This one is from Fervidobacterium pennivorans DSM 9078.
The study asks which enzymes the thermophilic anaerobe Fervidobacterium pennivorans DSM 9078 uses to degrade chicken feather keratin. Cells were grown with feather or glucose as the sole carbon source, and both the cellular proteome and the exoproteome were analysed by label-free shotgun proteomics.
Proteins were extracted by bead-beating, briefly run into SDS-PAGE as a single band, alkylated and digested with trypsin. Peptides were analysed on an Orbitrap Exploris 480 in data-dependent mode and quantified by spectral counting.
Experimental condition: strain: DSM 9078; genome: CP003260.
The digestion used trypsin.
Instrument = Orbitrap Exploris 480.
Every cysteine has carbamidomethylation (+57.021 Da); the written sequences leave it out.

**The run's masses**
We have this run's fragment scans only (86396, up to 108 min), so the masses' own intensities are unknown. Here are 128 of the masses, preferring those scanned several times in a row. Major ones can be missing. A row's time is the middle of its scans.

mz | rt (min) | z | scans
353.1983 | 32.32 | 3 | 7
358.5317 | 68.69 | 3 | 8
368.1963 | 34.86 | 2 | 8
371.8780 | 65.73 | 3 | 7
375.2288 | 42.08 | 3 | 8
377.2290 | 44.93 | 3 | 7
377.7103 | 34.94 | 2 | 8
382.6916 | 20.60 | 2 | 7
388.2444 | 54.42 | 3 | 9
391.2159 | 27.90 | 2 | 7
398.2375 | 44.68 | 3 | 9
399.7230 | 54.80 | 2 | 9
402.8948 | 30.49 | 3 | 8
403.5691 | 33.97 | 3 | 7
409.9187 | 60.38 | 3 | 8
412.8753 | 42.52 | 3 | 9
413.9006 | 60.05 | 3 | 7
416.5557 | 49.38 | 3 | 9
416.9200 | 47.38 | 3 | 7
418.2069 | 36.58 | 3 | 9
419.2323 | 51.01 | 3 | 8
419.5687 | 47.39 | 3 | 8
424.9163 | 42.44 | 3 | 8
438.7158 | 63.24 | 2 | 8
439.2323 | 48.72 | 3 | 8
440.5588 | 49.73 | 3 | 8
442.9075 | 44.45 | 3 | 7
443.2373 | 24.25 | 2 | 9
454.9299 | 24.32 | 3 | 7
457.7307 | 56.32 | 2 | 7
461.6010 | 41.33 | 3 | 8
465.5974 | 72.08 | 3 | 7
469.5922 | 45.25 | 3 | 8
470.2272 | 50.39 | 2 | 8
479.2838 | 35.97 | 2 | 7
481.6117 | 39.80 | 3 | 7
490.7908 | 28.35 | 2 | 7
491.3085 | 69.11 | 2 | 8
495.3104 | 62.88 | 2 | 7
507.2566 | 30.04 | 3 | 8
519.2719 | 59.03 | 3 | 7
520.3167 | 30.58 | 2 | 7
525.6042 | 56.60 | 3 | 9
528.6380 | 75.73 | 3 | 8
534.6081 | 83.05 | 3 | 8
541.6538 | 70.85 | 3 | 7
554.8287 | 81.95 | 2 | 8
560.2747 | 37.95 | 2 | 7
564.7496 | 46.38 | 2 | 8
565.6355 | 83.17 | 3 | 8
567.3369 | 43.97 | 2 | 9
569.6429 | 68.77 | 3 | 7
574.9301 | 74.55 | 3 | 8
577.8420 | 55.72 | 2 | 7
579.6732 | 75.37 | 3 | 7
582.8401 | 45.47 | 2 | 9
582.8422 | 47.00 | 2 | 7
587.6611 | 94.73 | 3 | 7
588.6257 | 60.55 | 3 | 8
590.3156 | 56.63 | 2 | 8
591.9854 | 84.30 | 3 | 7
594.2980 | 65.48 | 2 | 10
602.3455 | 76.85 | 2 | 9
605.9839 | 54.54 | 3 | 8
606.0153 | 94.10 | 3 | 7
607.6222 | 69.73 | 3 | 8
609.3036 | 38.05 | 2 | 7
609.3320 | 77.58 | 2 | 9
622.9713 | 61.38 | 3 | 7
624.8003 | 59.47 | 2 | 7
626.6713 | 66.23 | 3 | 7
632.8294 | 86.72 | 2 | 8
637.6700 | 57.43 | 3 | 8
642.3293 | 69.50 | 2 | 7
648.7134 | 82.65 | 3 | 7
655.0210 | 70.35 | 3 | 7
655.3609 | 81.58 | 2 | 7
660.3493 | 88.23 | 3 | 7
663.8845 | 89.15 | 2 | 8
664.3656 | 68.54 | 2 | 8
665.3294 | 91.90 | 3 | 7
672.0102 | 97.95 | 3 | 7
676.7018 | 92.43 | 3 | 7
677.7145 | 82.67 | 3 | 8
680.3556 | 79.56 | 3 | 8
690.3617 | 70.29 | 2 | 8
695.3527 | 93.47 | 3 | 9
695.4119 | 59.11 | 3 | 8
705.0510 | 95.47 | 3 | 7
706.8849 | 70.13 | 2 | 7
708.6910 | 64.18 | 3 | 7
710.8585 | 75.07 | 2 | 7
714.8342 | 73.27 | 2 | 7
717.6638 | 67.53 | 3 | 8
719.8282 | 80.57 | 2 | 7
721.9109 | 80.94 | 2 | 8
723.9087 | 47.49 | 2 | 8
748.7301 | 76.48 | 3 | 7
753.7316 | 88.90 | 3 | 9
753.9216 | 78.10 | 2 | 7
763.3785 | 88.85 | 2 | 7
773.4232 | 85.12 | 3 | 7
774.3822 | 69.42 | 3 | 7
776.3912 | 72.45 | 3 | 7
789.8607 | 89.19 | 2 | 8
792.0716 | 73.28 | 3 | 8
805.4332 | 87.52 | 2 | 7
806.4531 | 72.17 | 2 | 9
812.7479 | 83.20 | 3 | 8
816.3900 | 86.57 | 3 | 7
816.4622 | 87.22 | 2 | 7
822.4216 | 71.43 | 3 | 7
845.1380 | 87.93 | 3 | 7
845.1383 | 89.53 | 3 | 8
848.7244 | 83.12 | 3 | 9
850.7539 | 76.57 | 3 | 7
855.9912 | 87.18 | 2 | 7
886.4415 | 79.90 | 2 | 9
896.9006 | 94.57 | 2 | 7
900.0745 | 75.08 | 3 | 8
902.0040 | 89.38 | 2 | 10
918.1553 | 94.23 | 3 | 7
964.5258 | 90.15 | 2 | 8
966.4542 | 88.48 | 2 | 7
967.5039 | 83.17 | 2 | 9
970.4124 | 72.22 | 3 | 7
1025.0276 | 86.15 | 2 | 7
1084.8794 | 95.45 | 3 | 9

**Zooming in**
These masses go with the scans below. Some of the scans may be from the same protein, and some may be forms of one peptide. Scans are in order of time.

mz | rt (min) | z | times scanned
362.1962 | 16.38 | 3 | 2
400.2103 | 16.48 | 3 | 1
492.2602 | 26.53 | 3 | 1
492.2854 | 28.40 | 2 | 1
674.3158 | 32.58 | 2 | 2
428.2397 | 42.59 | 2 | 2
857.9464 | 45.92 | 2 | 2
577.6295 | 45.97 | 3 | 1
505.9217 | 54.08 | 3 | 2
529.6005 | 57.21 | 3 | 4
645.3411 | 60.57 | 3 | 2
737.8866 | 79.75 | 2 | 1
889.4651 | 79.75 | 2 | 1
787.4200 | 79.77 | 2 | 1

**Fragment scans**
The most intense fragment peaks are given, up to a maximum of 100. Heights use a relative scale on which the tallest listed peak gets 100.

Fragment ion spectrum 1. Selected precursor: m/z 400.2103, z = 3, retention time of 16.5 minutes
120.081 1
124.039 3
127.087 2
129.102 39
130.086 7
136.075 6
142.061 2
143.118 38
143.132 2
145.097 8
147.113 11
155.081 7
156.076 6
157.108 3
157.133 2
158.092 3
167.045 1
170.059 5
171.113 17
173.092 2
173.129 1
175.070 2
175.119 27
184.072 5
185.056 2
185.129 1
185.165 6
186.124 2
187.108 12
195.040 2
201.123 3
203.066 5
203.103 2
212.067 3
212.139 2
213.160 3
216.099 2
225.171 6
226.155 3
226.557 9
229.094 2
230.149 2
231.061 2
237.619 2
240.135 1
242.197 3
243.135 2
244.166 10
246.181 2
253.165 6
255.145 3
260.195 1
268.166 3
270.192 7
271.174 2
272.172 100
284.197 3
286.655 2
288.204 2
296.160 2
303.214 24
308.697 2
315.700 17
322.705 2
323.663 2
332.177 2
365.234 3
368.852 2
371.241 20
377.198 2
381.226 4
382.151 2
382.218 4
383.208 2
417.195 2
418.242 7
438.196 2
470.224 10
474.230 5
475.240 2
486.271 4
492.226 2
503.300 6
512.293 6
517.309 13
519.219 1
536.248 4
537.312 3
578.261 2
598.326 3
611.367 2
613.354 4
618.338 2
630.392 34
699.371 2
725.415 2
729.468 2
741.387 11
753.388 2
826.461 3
Top hit: NNTKPGLSDPR
Posterior probability: 95%
Protein: ABC-type dipeptide transport system, periplasmic component (Ferpe_0409, H9UAK6)
Ions assigned:
- y1-H2O, 157.108
- y1-NH3, 158.092
- y1, 175.119
- b2-NH3, 212.067
- b2, 229.094
- y4(2+), 237.619
- y2-NH3, 255.145
- int. PGL, 268.166
- y2, 272.172
- int. PGLSD, 470.224
- y4, 474.230
- y7, 741.387

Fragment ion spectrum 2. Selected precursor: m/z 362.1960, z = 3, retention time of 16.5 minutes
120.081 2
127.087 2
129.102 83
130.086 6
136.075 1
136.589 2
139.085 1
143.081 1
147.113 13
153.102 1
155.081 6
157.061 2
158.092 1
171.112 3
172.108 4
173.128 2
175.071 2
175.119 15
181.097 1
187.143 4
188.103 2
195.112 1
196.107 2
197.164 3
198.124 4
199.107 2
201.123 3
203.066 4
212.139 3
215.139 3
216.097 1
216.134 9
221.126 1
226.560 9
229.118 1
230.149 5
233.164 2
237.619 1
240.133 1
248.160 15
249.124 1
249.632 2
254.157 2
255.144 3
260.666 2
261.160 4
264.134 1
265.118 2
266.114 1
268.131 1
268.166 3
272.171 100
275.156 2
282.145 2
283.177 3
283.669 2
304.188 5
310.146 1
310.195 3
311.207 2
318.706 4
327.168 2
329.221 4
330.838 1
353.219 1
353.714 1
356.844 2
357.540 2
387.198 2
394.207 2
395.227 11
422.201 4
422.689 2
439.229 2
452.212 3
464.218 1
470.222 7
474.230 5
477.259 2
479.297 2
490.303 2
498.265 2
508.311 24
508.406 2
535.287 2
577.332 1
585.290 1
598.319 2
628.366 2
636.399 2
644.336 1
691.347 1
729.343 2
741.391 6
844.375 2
Relative to scan 1, the neutral mass is about 114.04 Da lighter. Recurring here: scan 1's y1, y2, y4, y4(2+) and y7.
Top hit: NTKPGLSDPR
Posterior probability: 99%
Protein: ABC-type dipeptide transport system, periplasmic component (Ferpe_0409, H9UAK6)
Ions assigned:
- y2(2+), 136.589
- y1-NH3, 158.092
- y1, 175.119
- a2, 188.103
- b2, 216.097
- b4(2+), 221.126
- y4(2+), 237.619
- y2-NH3, 255.144
- int. PGL, 268.166
- y2, 272.171
- int. KPG, 283.177
- b3-NH3, 327.168
- y3, 387.198
- int. PGLSD, 470.222
- y4, 474.230
- y9-NH3(2+), 477.259
- b5, 498.265
- y6, 644.336
- y7, 741.391

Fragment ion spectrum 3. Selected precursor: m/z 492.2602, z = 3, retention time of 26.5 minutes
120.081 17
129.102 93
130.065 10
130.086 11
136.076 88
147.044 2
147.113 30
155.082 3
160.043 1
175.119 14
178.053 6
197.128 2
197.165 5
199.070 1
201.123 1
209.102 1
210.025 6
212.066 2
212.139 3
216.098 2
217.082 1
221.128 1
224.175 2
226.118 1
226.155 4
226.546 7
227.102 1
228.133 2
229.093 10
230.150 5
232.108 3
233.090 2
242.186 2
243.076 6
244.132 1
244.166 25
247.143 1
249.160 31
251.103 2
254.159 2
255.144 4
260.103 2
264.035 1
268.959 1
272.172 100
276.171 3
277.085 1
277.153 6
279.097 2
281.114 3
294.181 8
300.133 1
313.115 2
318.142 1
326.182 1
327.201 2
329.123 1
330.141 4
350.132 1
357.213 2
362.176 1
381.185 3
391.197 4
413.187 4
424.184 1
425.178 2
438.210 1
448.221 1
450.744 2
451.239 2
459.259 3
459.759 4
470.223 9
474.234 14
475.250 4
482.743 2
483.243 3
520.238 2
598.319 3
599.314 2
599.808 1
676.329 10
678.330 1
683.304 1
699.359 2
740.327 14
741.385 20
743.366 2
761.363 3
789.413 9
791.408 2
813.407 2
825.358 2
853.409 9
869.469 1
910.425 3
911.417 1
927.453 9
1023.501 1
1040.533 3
Compared with scan 1, this peptide measures about 276.15 Da heavier. Shared peaks include scan 1's y1, y2, y4 and y7.
Top hit: YLNNTKPGLSDPR
Posterior probability: 99%
Protein: ABC-type dipeptide transport system, periplasmic component (Ferpe_0409, H9UAK6)
Ions assigned:
- imm Y, 136.076
- y1, 175.119
- a2, 249.160
- y2-H2O, 254.159
- y2-NH3, 255.144
- y2, 272.172
- b2, 277.153
- int. TKP, 327.201
- int. NNT, 330.141
- b3, 391.197
- int. PGLSD, 470.223
- y4, 474.234
- y11(2+), 599.808
- y7, 741.385
- y8, 869.469

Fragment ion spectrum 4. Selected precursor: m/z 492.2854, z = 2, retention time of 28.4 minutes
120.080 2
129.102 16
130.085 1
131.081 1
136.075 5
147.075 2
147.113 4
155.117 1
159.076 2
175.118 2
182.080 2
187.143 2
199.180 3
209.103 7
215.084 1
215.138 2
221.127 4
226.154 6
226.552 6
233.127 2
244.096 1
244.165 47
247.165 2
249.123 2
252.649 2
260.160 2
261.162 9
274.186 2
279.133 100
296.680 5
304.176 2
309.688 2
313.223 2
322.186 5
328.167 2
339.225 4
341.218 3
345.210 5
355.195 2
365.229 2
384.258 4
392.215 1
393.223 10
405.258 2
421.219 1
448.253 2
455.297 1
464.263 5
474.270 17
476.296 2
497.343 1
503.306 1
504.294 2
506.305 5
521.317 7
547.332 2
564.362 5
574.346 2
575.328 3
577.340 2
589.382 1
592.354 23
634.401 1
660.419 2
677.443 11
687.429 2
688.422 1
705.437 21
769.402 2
Top hit: KAIAHAIPY
Posterior probability: 98%
Protein: ABC-type dipeptide transport system, periplasmic component (Ferpe_0409, H9UAK6)
Ions assigned:
- imm Y, 136.075
- y1, 182.080
- int. AH, 209.103
- b5-NH3(2+), 252.649
- b5(2+), 261.162
- y2, 279.133
- b6(2+), 296.680
- b3, 313.223
- int. IAH, 322.186
- b4, 384.258
- y3, 392.215
- int. AIAH, 393.223
- b5-H2O, 503.306
- b5-NH3, 504.294
- b5, 521.317
- a6, 564.362
- b6-H2O, 574.346
- b6-NH3, 575.328
- b6, 592.354
- a7, 677.443
- b7-H2O, 687.429
- b7, 705.437

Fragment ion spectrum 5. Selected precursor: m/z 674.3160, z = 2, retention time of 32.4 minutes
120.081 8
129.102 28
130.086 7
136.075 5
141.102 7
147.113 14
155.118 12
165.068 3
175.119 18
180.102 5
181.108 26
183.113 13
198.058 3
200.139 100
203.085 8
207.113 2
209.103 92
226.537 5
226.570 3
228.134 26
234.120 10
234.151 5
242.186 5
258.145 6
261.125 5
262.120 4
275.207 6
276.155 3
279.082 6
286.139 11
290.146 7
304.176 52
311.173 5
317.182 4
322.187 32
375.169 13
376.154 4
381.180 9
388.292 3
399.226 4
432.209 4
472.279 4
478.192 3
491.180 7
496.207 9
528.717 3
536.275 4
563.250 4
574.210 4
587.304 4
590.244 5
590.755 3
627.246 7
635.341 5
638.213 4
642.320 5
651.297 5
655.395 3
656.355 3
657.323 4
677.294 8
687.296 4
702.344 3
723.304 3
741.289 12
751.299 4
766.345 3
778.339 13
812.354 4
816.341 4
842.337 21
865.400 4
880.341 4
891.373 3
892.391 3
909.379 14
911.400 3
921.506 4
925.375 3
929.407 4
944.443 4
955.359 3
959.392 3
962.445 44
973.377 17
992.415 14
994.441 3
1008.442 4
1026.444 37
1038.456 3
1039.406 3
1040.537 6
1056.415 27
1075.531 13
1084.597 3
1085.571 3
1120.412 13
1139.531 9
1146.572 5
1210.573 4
Top hit: HAIPYDDM[Oxidation]LEK
Posterior probability: 99%
Protein: ABC-type dipeptide transport system, periplasmic component (Ferpe_0409, H9UAK6)
Ions assigned:
- y1-H2O, 129.102
- y1-NH3, 130.086
- imm Y, 136.075
- y1, 147.113
- a2, 181.108
- b2, 209.103
- y2-H2O, 258.145
- y2, 276.155
- b3-H2O, 304.176
- b3, 322.187
- int. DM[Oxidation]L, 376.154
- y4-CH4SO, 472.279
- int. PYDD, 491.180
- y4, 536.275
- y5-CH4SO, 587.304
- int. PYDDM[Oxidation], 638.213
- precursor-CH4SO(2+), 642.320
- y5, 651.297
- int. PYDDM[Oxidation]L, 751.299
- b7, 812.354
- b8, 959.392
- y8-CH4SO, 962.445
- y8-H2O, 1008.442
- y8, 1026.444
- y9-CH4SO, 1075.531
- y9, 1139.531
- y10-CH4SO, 1146.572
- y10, 1210.573

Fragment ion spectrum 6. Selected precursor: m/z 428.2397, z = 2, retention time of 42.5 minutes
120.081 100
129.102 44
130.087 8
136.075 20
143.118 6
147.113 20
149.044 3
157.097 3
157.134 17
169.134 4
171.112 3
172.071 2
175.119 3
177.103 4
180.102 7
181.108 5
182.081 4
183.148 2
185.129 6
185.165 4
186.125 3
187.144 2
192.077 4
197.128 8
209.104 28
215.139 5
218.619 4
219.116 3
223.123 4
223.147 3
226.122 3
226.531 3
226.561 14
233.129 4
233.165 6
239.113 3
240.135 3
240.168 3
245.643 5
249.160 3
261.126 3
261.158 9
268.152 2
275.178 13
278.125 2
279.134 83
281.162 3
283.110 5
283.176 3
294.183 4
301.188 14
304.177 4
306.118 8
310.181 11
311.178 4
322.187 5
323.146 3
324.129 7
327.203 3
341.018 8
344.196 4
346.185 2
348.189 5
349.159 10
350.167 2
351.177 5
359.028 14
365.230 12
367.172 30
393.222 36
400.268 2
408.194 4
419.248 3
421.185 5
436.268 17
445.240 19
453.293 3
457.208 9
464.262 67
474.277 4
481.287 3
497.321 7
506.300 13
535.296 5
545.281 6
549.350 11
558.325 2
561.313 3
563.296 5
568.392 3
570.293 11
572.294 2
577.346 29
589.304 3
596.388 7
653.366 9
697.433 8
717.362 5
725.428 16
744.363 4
Relative to scan 4, this peptide measures about 128.09 Da lighter. Shared peaks include scan 4's y1 and y2. Moved by the same mass: scan 4's b3 to 185.129 (b2 here), b5 to 393.222 (b4 here), b6 to 464.262 (b5 here), b7 to 577.346 (b6 here).
Top hit: AIAHAIPY
Posterior probability: 90%
Protein: ABC-type dipeptide transport system, periplasmic component (Ferpe_0409, H9UAK6)
Ions assigned:
- imm Y, 136.075
- a2, 157.134
- y1, 182.081
- b2, 185.129
- y2-H2O, 261.126
- y2, 279.134
- int. IAH, 322.187
- a4, 365.230
- b4, 393.222
- a5, 436.268
- b5, 464.262
- a6, 549.350
- b6, 577.346

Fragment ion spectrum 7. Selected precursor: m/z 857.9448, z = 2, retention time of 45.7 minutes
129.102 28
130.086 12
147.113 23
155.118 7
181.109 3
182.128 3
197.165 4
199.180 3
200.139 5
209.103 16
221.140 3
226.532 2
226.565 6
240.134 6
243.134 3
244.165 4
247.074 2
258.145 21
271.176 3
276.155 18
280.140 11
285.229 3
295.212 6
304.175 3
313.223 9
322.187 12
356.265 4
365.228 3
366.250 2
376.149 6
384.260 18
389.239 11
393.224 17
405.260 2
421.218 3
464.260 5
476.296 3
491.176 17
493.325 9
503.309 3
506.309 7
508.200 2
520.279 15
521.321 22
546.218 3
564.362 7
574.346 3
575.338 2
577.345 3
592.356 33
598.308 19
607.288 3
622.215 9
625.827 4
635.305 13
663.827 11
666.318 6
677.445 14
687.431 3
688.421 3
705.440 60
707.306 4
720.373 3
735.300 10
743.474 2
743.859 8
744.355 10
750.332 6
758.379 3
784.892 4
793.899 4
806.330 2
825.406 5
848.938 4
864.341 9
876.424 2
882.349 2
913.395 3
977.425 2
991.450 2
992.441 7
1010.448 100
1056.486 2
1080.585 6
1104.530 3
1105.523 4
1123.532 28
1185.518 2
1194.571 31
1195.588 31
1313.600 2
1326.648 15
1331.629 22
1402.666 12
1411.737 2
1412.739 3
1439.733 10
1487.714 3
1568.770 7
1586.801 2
Against scan 4, the neutral mass is about 731.32 Da heavier. Recurring here: scan 4's b3, b4, b5, b6 and b7. Shifted by that mass: scan 4's y1 to 913.395 (y7 here), y2 to 1010.448 (y8 here), y3 to 1123.532 (y9 here).
Top hit: KAIAHAIPYDDMLEK
Posterior probability: 99%
Protein: ABC-type dipeptide transport system, periplasmic component (Ferpe_0409, H9UAK6)
Ions assigned:
- y1-H2O, 129.102
- y1-NH3, 130.086
- y1, 147.113
- int. AH-CO, 181.109
- b2-H2O, 182.128
- b2, 200.139
- int. AH, 209.103
- int. LE, 243.134
- int. DM, 247.074
- y2-H2O, 258.145
- y2, 276.155
- int. AHA, 280.140
- a3, 285.229
- b3-H2O, 295.212
- b3, 313.223
- int. IAH, 322.187
- a4, 356.265
- b4-H2O, 366.250
- int. PYD, 376.149
- b4, 384.260
- y3, 389.239
- int. AIAH, 393.224
- int. PYDD, 491.176
- a5, 493.325
- b5-H2O, 503.309
- y4, 520.279
- b5, 521.321
- a6, 564.362
- b6-H2O, 574.346
- b6, 592.356
- b11(2+), 598.308
- int. PYDDM, 622.215
- y5, 635.305
- b12(2+), 663.827
- y11(2+), 666.318
- a7, 677.445
- b7-H2O, 687.431
- b7, 705.440
- b13(2+), 720.373
- int. PYDDML, 735.300
- y6, 750.332
- y13(2+), 758.379
- b14(2+), 784.892
- y14(2+), 793.899
- precursor-H2O(2+), 848.938
- y7, 913.395
- y8-H2O, 992.441
- y8, 1010.448
- b10, 1080.585
- y9-H2O, 1105.523
- y9, 1123.532
- y10, 1194.571
- b12, 1326.648
- y11, 1331.629
- y12, 1402.666
- a13, 1411.737
- a13 13C, 1412.739
- b13, 1439.733
- b14, 1568.770

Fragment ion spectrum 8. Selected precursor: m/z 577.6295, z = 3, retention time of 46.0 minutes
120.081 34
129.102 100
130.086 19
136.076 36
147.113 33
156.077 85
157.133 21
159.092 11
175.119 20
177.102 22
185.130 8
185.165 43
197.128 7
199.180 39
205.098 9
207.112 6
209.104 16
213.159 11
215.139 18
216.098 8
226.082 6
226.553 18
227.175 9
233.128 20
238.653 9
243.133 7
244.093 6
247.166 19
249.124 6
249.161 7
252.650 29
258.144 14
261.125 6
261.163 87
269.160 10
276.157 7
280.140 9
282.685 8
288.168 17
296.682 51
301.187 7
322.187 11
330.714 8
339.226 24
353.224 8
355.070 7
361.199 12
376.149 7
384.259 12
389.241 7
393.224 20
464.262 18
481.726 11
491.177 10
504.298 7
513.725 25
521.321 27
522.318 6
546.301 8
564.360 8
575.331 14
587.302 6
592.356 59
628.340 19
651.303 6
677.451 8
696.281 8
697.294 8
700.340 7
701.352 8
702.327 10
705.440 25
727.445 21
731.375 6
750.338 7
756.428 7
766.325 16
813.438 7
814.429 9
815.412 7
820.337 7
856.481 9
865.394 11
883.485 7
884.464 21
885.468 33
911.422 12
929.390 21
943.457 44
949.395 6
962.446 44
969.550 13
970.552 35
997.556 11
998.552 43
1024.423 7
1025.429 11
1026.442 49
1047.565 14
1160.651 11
Relative to scan 7, the neutral mass is about 15.99 Da heavier. Recurring here: that scan's b4, b5, b6, b7, y1, y2 and y3. Moved by the same mass: scan 7's y5 to 651.303, y6 to 766.325, y7 to 929.390, y8 to 1026.442.
Top hit: KAIAHAIPYDDM[Oxidation]LEK
Posterior probability: 99%
Protein: ABC-type dipeptide transport system, periplasmic component (Ferpe_0409, H9UAK6)
Ions assigned:
- y1-H2O, 129.102
- y1-NH3, 130.086
- imm Y, 136.076
- y1, 147.113
- b5-NH3(2+), 252.650
- y2-H2O, 258.144
- b5(2+), 261.163
- y2, 276.157
- int. AHA, 280.140
- b6-NH3(2+), 288.168
- b6(2+), 296.682
- int. IAH, 322.187
- b7(2+), 353.224
- int. PYD, 376.149
- b4, 384.259
- y3, 389.241
- int. AIAH, 393.224
- y8-CH4SO(2+), 481.726
- int. PYDD, 491.177
- b5-NH3, 504.298
- y8(2+), 513.725
- b5, 521.321
- a6, 564.360
- b6-NH3, 575.331
- y5-CH4SO, 587.302
- b6, 592.356
- y5, 651.303
- y6-CH4SO, 702.327
- b7, 705.440
- y6, 766.325
- y7-CH4SO, 865.394
- y7, 929.390
- y8-CH4SO, 962.446
- y8, 1026.442

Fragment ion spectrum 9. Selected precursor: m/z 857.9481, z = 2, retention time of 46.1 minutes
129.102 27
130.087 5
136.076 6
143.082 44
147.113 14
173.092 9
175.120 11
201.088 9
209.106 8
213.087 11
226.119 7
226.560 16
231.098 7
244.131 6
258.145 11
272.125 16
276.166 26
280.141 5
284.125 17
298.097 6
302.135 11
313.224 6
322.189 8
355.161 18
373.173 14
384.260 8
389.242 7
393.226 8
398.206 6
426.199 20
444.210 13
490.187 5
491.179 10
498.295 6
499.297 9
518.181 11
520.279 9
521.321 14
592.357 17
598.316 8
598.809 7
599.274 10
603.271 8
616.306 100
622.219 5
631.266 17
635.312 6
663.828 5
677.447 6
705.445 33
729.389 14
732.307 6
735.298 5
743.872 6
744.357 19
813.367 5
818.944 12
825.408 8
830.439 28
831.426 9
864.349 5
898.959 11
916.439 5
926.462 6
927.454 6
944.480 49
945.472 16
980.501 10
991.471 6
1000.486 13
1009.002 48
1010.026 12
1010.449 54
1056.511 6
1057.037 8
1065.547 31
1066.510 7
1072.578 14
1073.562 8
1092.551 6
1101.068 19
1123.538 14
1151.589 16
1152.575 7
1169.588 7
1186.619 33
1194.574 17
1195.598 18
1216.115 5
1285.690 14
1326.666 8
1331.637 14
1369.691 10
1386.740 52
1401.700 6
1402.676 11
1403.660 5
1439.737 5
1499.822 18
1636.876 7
The same precursor as scan 7 and at about the same time. Recurring here: scan 7's y3, y4, y5, y8, y9, y10, y11 and y12.
Top hit: KAIAHAIPYDDMLEK
Posterior probability: 99%
Protein: ABC-type dipeptide transport system, periplasmic component (Ferpe_0409, H9UAK6)
Ions assigned:
- y1-H2O, 129.102
- y1-NH3, 130.087
- imm Y, 136.076
- y1, 147.113
- y2-H2O, 258.145
- int. AHA, 280.141
- b3, 313.224
- int. IAH, 322.189
- b4, 384.260
- y3, 389.242
- int. AIAH, 393.226
- int. PYDD, 491.179
- y4, 520.279
- b5, 521.321
- b6, 592.357
- b11(2+), 598.316
- int. PYDDM, 622.219
- y5, 635.312
- b12(2+), 663.828
- a7, 677.447
- b7, 705.445
- y8, 1010.449
- y9, 1123.538
- y10, 1194.574
- b11, 1195.598
- b12, 1326.666
- y11, 1331.637
- y12, 1402.676
- b13, 1439.737
Probably mixed in: AAETALGYCHITVNKNTIPNETR (3+), giving b2 143.082, y1 175.120, b3 272.125, y2 276.166, b4 373.173, b5 444.210, y5 616.306, y6 729.389, y7 830.439, y8 944.480, y9 1072.578, y10 1186.619, y11 1285.690, y12 1386.740, y13 1499.822, y14 1636.876

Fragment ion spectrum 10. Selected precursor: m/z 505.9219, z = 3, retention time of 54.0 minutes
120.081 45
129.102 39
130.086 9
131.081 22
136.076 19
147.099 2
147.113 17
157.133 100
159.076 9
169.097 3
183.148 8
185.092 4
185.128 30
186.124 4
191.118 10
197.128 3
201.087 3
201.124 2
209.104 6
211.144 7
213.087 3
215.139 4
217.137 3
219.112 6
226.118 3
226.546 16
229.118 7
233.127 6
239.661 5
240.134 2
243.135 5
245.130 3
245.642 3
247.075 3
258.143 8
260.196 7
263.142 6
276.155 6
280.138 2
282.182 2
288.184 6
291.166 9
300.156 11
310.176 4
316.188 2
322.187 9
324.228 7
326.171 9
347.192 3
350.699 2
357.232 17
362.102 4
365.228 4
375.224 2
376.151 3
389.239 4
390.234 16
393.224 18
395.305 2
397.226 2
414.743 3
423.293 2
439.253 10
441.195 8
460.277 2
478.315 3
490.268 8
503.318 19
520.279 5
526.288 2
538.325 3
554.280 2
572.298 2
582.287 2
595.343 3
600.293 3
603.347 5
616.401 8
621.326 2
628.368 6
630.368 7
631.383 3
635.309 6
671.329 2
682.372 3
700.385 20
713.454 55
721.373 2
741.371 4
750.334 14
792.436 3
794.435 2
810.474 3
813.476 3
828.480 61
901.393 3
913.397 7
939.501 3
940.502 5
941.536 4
Against scan 7, this peptide measures about 199.13 Da lighter. Shared peaks include scan 7's y1, y2, y3, y4, y5, y6 and y7. Shifted by that mass: that scan's b4 to 185.128 (b2 here), b5 to 322.187 (b3 here), b6 to 393.224 (b4 here).
Top hit: IAHAIPYDDMLEK
Posterior probability: 98%
Protein: ABC-type dipeptide transport system, periplasmic component (Ferpe_0409, H9UAK6)
Ions assigned:
- y1-H2O, 129.102
- y1-NH3, 130.086
- imm Y, 136.076
- y1, 147.113
- a2, 157.133
- b2, 185.128
- y2-H2O, 258.143
- y2, 276.155
- int. AHA, 280.138
- int. AIP, 282.182
- b3, 322.187
- int. DDM, 362.102
- a4, 365.228
- int. PYD, 376.151
- y3, 389.239
- b4, 393.224
- y4, 520.279
- y5, 635.309
- y6, 750.334
- y7, 913.397

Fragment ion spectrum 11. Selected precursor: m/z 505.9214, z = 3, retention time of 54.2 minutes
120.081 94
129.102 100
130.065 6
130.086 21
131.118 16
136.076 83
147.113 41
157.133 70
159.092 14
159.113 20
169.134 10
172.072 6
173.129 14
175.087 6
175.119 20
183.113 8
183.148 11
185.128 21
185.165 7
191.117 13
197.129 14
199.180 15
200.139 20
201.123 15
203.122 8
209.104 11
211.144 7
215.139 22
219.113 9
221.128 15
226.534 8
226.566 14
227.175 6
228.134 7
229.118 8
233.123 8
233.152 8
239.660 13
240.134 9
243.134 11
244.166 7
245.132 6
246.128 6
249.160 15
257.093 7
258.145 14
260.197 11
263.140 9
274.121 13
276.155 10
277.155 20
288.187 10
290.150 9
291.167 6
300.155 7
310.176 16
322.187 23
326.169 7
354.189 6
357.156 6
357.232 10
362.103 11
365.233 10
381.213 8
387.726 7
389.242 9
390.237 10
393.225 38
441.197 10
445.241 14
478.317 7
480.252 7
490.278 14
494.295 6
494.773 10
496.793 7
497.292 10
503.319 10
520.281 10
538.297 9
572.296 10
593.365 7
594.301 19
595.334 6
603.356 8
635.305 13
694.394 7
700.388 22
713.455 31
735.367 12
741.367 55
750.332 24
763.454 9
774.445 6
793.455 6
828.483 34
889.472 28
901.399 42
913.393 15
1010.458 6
The same precursor as scan 10 and at about the same time. The peaks in common include that scan's b4, y1, y2, y3, y4, y5, y6 and y7.
Top hit: IAHAIPYDDMLEK
Posterior probability: 99%
Protein: ABC-type dipeptide transport system, periplasmic component (Ferpe_0409, H9UAK6)
Ions assigned:
- y1-H2O, 129.102
- y1-NH3, 130.086
- imm Y, 136.076
- y1, 147.113
- a2, 157.133
- b2, 185.128
- y2-H2O, 258.145
- y2, 276.155
- b3, 322.187
- int. DDM, 362.103
- y3, 389.242
- b4, 393.225
- int. AIPY, 445.241
- y4, 520.281
- b6, 603.356
- y5, 635.305
- y6, 750.332
- y7, 913.393
- y8, 1010.458

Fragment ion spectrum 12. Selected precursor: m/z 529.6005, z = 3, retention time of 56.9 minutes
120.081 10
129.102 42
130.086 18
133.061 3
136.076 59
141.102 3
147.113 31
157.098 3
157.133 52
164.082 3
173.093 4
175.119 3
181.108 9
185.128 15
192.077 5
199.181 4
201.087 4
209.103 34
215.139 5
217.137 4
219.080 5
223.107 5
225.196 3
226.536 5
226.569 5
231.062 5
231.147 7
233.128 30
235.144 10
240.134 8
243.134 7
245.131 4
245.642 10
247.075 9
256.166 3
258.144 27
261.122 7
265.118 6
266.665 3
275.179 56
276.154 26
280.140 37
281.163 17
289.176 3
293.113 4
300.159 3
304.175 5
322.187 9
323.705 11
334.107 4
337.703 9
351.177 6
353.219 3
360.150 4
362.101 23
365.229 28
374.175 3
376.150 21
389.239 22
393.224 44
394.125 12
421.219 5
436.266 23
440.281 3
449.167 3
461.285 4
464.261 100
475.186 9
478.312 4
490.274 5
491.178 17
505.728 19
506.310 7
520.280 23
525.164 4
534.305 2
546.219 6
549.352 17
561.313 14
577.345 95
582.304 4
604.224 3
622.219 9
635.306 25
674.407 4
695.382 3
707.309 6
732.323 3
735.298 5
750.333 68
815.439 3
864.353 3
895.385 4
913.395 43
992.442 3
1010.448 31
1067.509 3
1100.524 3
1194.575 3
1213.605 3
Relative to scan 10, the neutral mass is about 71.04 Da heavier. The peaks in common include scan 10's y1, y2, y3, y4, y5, y6 and y7. Moved by the same mass: that scan's b2 to 256.166 (b3 here), b3 to 393.224 (b4 here), b4 to 464.261 (b5 here).
Top hit: AIAHAIPYDDMLEK
Posterior probability: 99%
Protein: ABC-type dipeptide transport system, periplasmic component (Ferpe_0409, H9UAK6)
Ions assigned:
- y1-H2O, 129.102
- y1-NH3, 130.086
- imm Y, 136.076
- y1, 147.113
- a2, 157.133
- int. AH-CO, 181.108
- b2, 185.128
- int. AH, 209.103
- int. LE-CO, 215.139
- int. ML-CO, 217.137
- int. DM-CO, 219.080
- int. DD, 231.062
- int. PY-CO, 233.128
- int. LE, 243.134
- int. ML, 245.131
- int. DM, 247.075
- b3, 256.166
- y2-H2O, 258.144
- int. PY, 261.122
- y2, 276.154
- int. AHA, 280.140
- b6(2+), 289.176
- int. IAH, 322.187
- b7(2+), 337.703
- int. DDM, 362.101
- a4, 365.229
- int. MLE, 374.175
- int. PYD, 376.150
- y3, 389.239
- b4, 393.224
- int. YDD, 394.125
- a5, 436.266
- b5, 464.261
- int. DDML, 475.186
- int. PYDD, 491.178
- y8(2+), 505.728
- y4, 520.280
- int. YDDM, 525.164
- a6, 549.352
- b6, 577.345
- int. PYDDM, 622.219
- y5, 635.306
- y6-H2O, 732.323
- int. PYDDML, 735.298
- y6, 750.333
- y7-H2O, 895.385
- y7, 913.395
- y8-H2O, 992.442
- y8, 1010.448
- b10, 1067.509
- y10, 1194.575

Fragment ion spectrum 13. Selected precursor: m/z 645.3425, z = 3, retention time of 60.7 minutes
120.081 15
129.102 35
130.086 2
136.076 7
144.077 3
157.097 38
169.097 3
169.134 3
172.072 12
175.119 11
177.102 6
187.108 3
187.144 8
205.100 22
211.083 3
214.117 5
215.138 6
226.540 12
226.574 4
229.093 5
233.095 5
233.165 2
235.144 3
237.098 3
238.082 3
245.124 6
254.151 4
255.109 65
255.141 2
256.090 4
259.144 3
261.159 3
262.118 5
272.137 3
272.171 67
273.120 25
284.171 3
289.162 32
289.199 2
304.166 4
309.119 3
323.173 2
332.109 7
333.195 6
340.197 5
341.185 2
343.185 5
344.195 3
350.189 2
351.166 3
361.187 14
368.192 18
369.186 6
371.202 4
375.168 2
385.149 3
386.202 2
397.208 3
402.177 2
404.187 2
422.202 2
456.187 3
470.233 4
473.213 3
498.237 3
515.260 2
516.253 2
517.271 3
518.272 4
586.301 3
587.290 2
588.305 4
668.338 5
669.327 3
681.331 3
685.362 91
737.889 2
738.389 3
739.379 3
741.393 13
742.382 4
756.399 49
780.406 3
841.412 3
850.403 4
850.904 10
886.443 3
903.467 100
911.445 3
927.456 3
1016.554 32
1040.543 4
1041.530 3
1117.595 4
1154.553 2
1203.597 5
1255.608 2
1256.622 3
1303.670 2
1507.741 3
Top hit: GVGFVYLNNTKPGLSDPR
Posterior probability: 45%
Alternative assignments: anything else, probability 55%
Protein: ABC-type dipeptide transport system, periplasmic component (Ferpe_0409, H9UAK6), if the peptide is right
Ions assigned:
- imm F, 120.081
- a2, 129.102
- imm Y, 136.076
- b2, 157.097
- y1, 175.119
- b3, 214.117
- y2-NH3, 255.141
- y2, 272.171
- int. VGF, 304.166
- int. NTK, 344.195
- b4, 361.187
- y3-H2O, 369.186
- y7(2+), 371.202
- b11-H2O(2+), 588.305
- y13(2+), 737.889
- y13(2+) 13C, 738.389
- y7, 741.393

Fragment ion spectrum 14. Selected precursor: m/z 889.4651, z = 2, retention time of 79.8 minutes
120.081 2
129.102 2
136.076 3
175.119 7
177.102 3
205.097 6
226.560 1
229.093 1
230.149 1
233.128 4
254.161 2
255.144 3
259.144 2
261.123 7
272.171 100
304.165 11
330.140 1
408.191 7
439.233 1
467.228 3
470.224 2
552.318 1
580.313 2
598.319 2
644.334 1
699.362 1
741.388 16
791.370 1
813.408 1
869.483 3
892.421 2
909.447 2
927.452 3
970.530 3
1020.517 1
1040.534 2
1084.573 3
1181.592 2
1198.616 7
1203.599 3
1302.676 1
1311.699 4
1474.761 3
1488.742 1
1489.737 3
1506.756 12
Relative to scan 3, the neutral mass is about 303.16 Da heavier. Shared peaks include scan 3's y1, y2, y7 and y8. Moved by the same mass: that scan's b2 to 580.313 (b5 here).
Top hit: GFVYLNNTKPGLSDPR
Posterior probability: 99%
Protein: ABC-type dipeptide transport system, periplasmic component (Ferpe_0409, H9UAK6)
Ions assigned:
- imm F, 120.081
- imm Y, 136.076
- y1, 175.119
- a2, 177.102
- b2, 205.097
- int. NN, 229.093
- int. TK, 230.149
- y2-H2O, 254.161
- y2-NH3, 255.144
- y2, 272.171
- b3, 304.165
- int. NNT, 330.140
- a4, 439.233
- b4, 467.228
- int. PGLSD, 470.224
- a5, 552.318
- b5, 580.313
- y6, 644.334
- y7, 741.388
- b7-NH3, 791.370
- y8, 869.483
- b8-NH3, 892.421
- b8, 909.447
- y9, 970.530
- b9-NH3, 1020.517
- y10, 1084.573
- y11-NH3, 1181.592
- y11, 1198.616
- y12, 1311.699
- y13, 1474.761
- b14-H2O, 1488.742
- b14-NH3, 1489.737
- b14, 1506.756

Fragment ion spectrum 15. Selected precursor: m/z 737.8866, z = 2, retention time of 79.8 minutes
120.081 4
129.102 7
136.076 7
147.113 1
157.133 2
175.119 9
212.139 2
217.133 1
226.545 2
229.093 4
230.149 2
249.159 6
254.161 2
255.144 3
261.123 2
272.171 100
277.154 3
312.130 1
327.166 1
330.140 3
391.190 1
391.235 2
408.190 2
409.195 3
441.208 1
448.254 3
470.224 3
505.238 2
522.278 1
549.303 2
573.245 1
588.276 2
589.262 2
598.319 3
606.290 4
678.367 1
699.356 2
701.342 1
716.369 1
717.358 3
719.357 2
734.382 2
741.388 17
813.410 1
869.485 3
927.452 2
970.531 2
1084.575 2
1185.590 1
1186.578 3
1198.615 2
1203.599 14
The same neutral mass as scan 3, in a different charge state, but 53 min later. Shared peaks include scan 3's b2, y1, y2, y7 and y8.
Top hit: YLNNTKPGLSDPR
Posterior probability: 99%
Protein: ABC-type dipeptide transport system, periplasmic component (Ferpe_0409, H9UAK6)
Ions assigned:
- imm Y, 136.076
- y1, 175.119
- int. TK-H2O, 212.139
- int. NN, 229.093
- int. TK, 230.149
- a2, 249.159
- y2-H2O, 254.161
- y2-NH3, 255.144
- y2, 272.171
- b2, 277.154
- int. NNT-H2O, 312.130
- int. NNT, 330.140
- int. PGLSD, 470.224
- b4, 505.238
- b5-H2O, 588.276
- b5-NH3, 589.262
- b5, 606.290
- b6-H2O, 716.369
- b6-NH3, 717.358
- b6, 734.382
- y7, 741.388
- y8, 869.485
- y9, 970.531
- y10, 1084.575
- b11-H2O, 1185.590
- b11-NH3, 1186.578
- y11, 1198.615
- b11, 1203.599

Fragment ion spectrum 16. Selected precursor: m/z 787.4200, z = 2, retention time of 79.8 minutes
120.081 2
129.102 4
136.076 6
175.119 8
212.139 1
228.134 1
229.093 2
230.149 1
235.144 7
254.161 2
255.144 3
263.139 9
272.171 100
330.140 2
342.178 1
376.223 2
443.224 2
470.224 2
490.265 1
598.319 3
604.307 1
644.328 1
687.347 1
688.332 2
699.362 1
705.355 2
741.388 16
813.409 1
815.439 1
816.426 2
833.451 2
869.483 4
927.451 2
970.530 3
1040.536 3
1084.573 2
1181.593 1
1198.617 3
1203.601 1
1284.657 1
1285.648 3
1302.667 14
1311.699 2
Compared with scan 3, this peptide measures about 99.07 Da heavier. Shared peaks include scan 3's y1, y2, y7 and y8. Shifted by that mass: that scan's b2 to 376.223 (b3 here), b3 to 490.265 (b4 here).
Top hit: VYLNNTKPGLSDPR
Posterior probability: 99%
Protein: ABC-type dipeptide transport system, periplasmic component (Ferpe_0409, H9UAK6)
Ions assigned:
- imm Y, 136.076
- y1, 175.119
- int. TK-H2O, 212.139
- int. LN, 228.134
- int. NN, 229.093
- int. TK, 230.149
- a2, 235.144
- y2-H2O, 254.161
- y2-NH3, 255.144
- b2, 263.139
- y2, 272.171
- int. NNT, 330.140
- int. LNN, 342.178
- b3, 376.223
- int. LNNT, 443.224
- int. PGLSD, 470.224
- b4, 490.265
- b5, 604.307
- b6-H2O, 687.347
- b6-NH3, 688.332
- b6, 705.355
- y7, 741.388
- b7-H2O, 815.439
- b7-NH3, 816.426
- b7, 833.451
- y8, 869.483
- y9, 970.530
- y10, 1084.573
- y11-NH3, 1181.593
- y11, 1198.617
- b12-H2O, 1284.657
- b12-NH3, 1285.648
- b12, 1302.667
- y12, 1311.699

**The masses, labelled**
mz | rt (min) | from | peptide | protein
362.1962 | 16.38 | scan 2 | NTKPGLSDPR | ABC-type dipeptide transport system, periplasmic component (H9UAK6)
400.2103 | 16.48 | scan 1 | NNTKPGLSDPR | ABC-type dipeptide transport system, periplasmic component (H9UAK6)
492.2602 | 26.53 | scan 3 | YLNNTKPGLSDPR | ABC-type dipeptide transport system, periplasmic component (H9UAK6)
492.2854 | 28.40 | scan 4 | KAIAHAIPY | ABC-type dipeptide transport system, periplasmic component (H9UAK6)
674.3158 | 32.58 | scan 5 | HAIPYDDM[Oxidation]LEK | ABC-type dipeptide transport system, periplasmic component (H9UAK6)
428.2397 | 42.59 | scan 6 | AIAHAIPY | ABC-type dipeptide transport system, periplasmic component (H9UAK6)
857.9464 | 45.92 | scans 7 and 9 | KAIAHAIPYDDMLEK | ABC-type dipeptide transport system, periplasmic component (H9UAK6)
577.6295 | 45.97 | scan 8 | KAIAHAIPYDDM[Oxidation]LEK | ABC-type dipeptide transport system, periplasmic component (H9UAK6)
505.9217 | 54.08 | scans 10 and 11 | IAHAIPYDDMLEK | ABC-type dipeptide transport system, periplasmic component (H9UAK6)
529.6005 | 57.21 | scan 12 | AIAHAIPYDDMLEK | ABC-type dipeptide transport system, periplasmic component (H9UAK6)
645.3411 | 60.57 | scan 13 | GVGFVYLNNTKPGLSDPR (only a guess) | ABC-type dipeptide transport system, periplasmic component (H9UAK6), if the peptide is right
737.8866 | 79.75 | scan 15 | YLNNTKPGLSDPR | ABC-type dipeptide transport system, periplasmic component (H9UAK6)
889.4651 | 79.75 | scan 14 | GFVYLNNTKPGLSDPR | ABC-type dipeptide transport system, periplasmic component (H9UAK6)
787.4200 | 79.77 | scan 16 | VYLNNTKPGLSDPR | ABC-type dipeptide transport system, periplasmic component (H9UAK6)

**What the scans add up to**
- Scans 1, 2, 3, 4, 5, 6, 7, 8, 9, 10, 11, 12, 14, 15 and 16: 11 peptides of ABC-type dipeptide transport system, periplasmic component (Ferpe_0409, H9UAK6). These scans cover residues 286-301 and 304-318 of its 604 residues. Scan 13 may belong here too.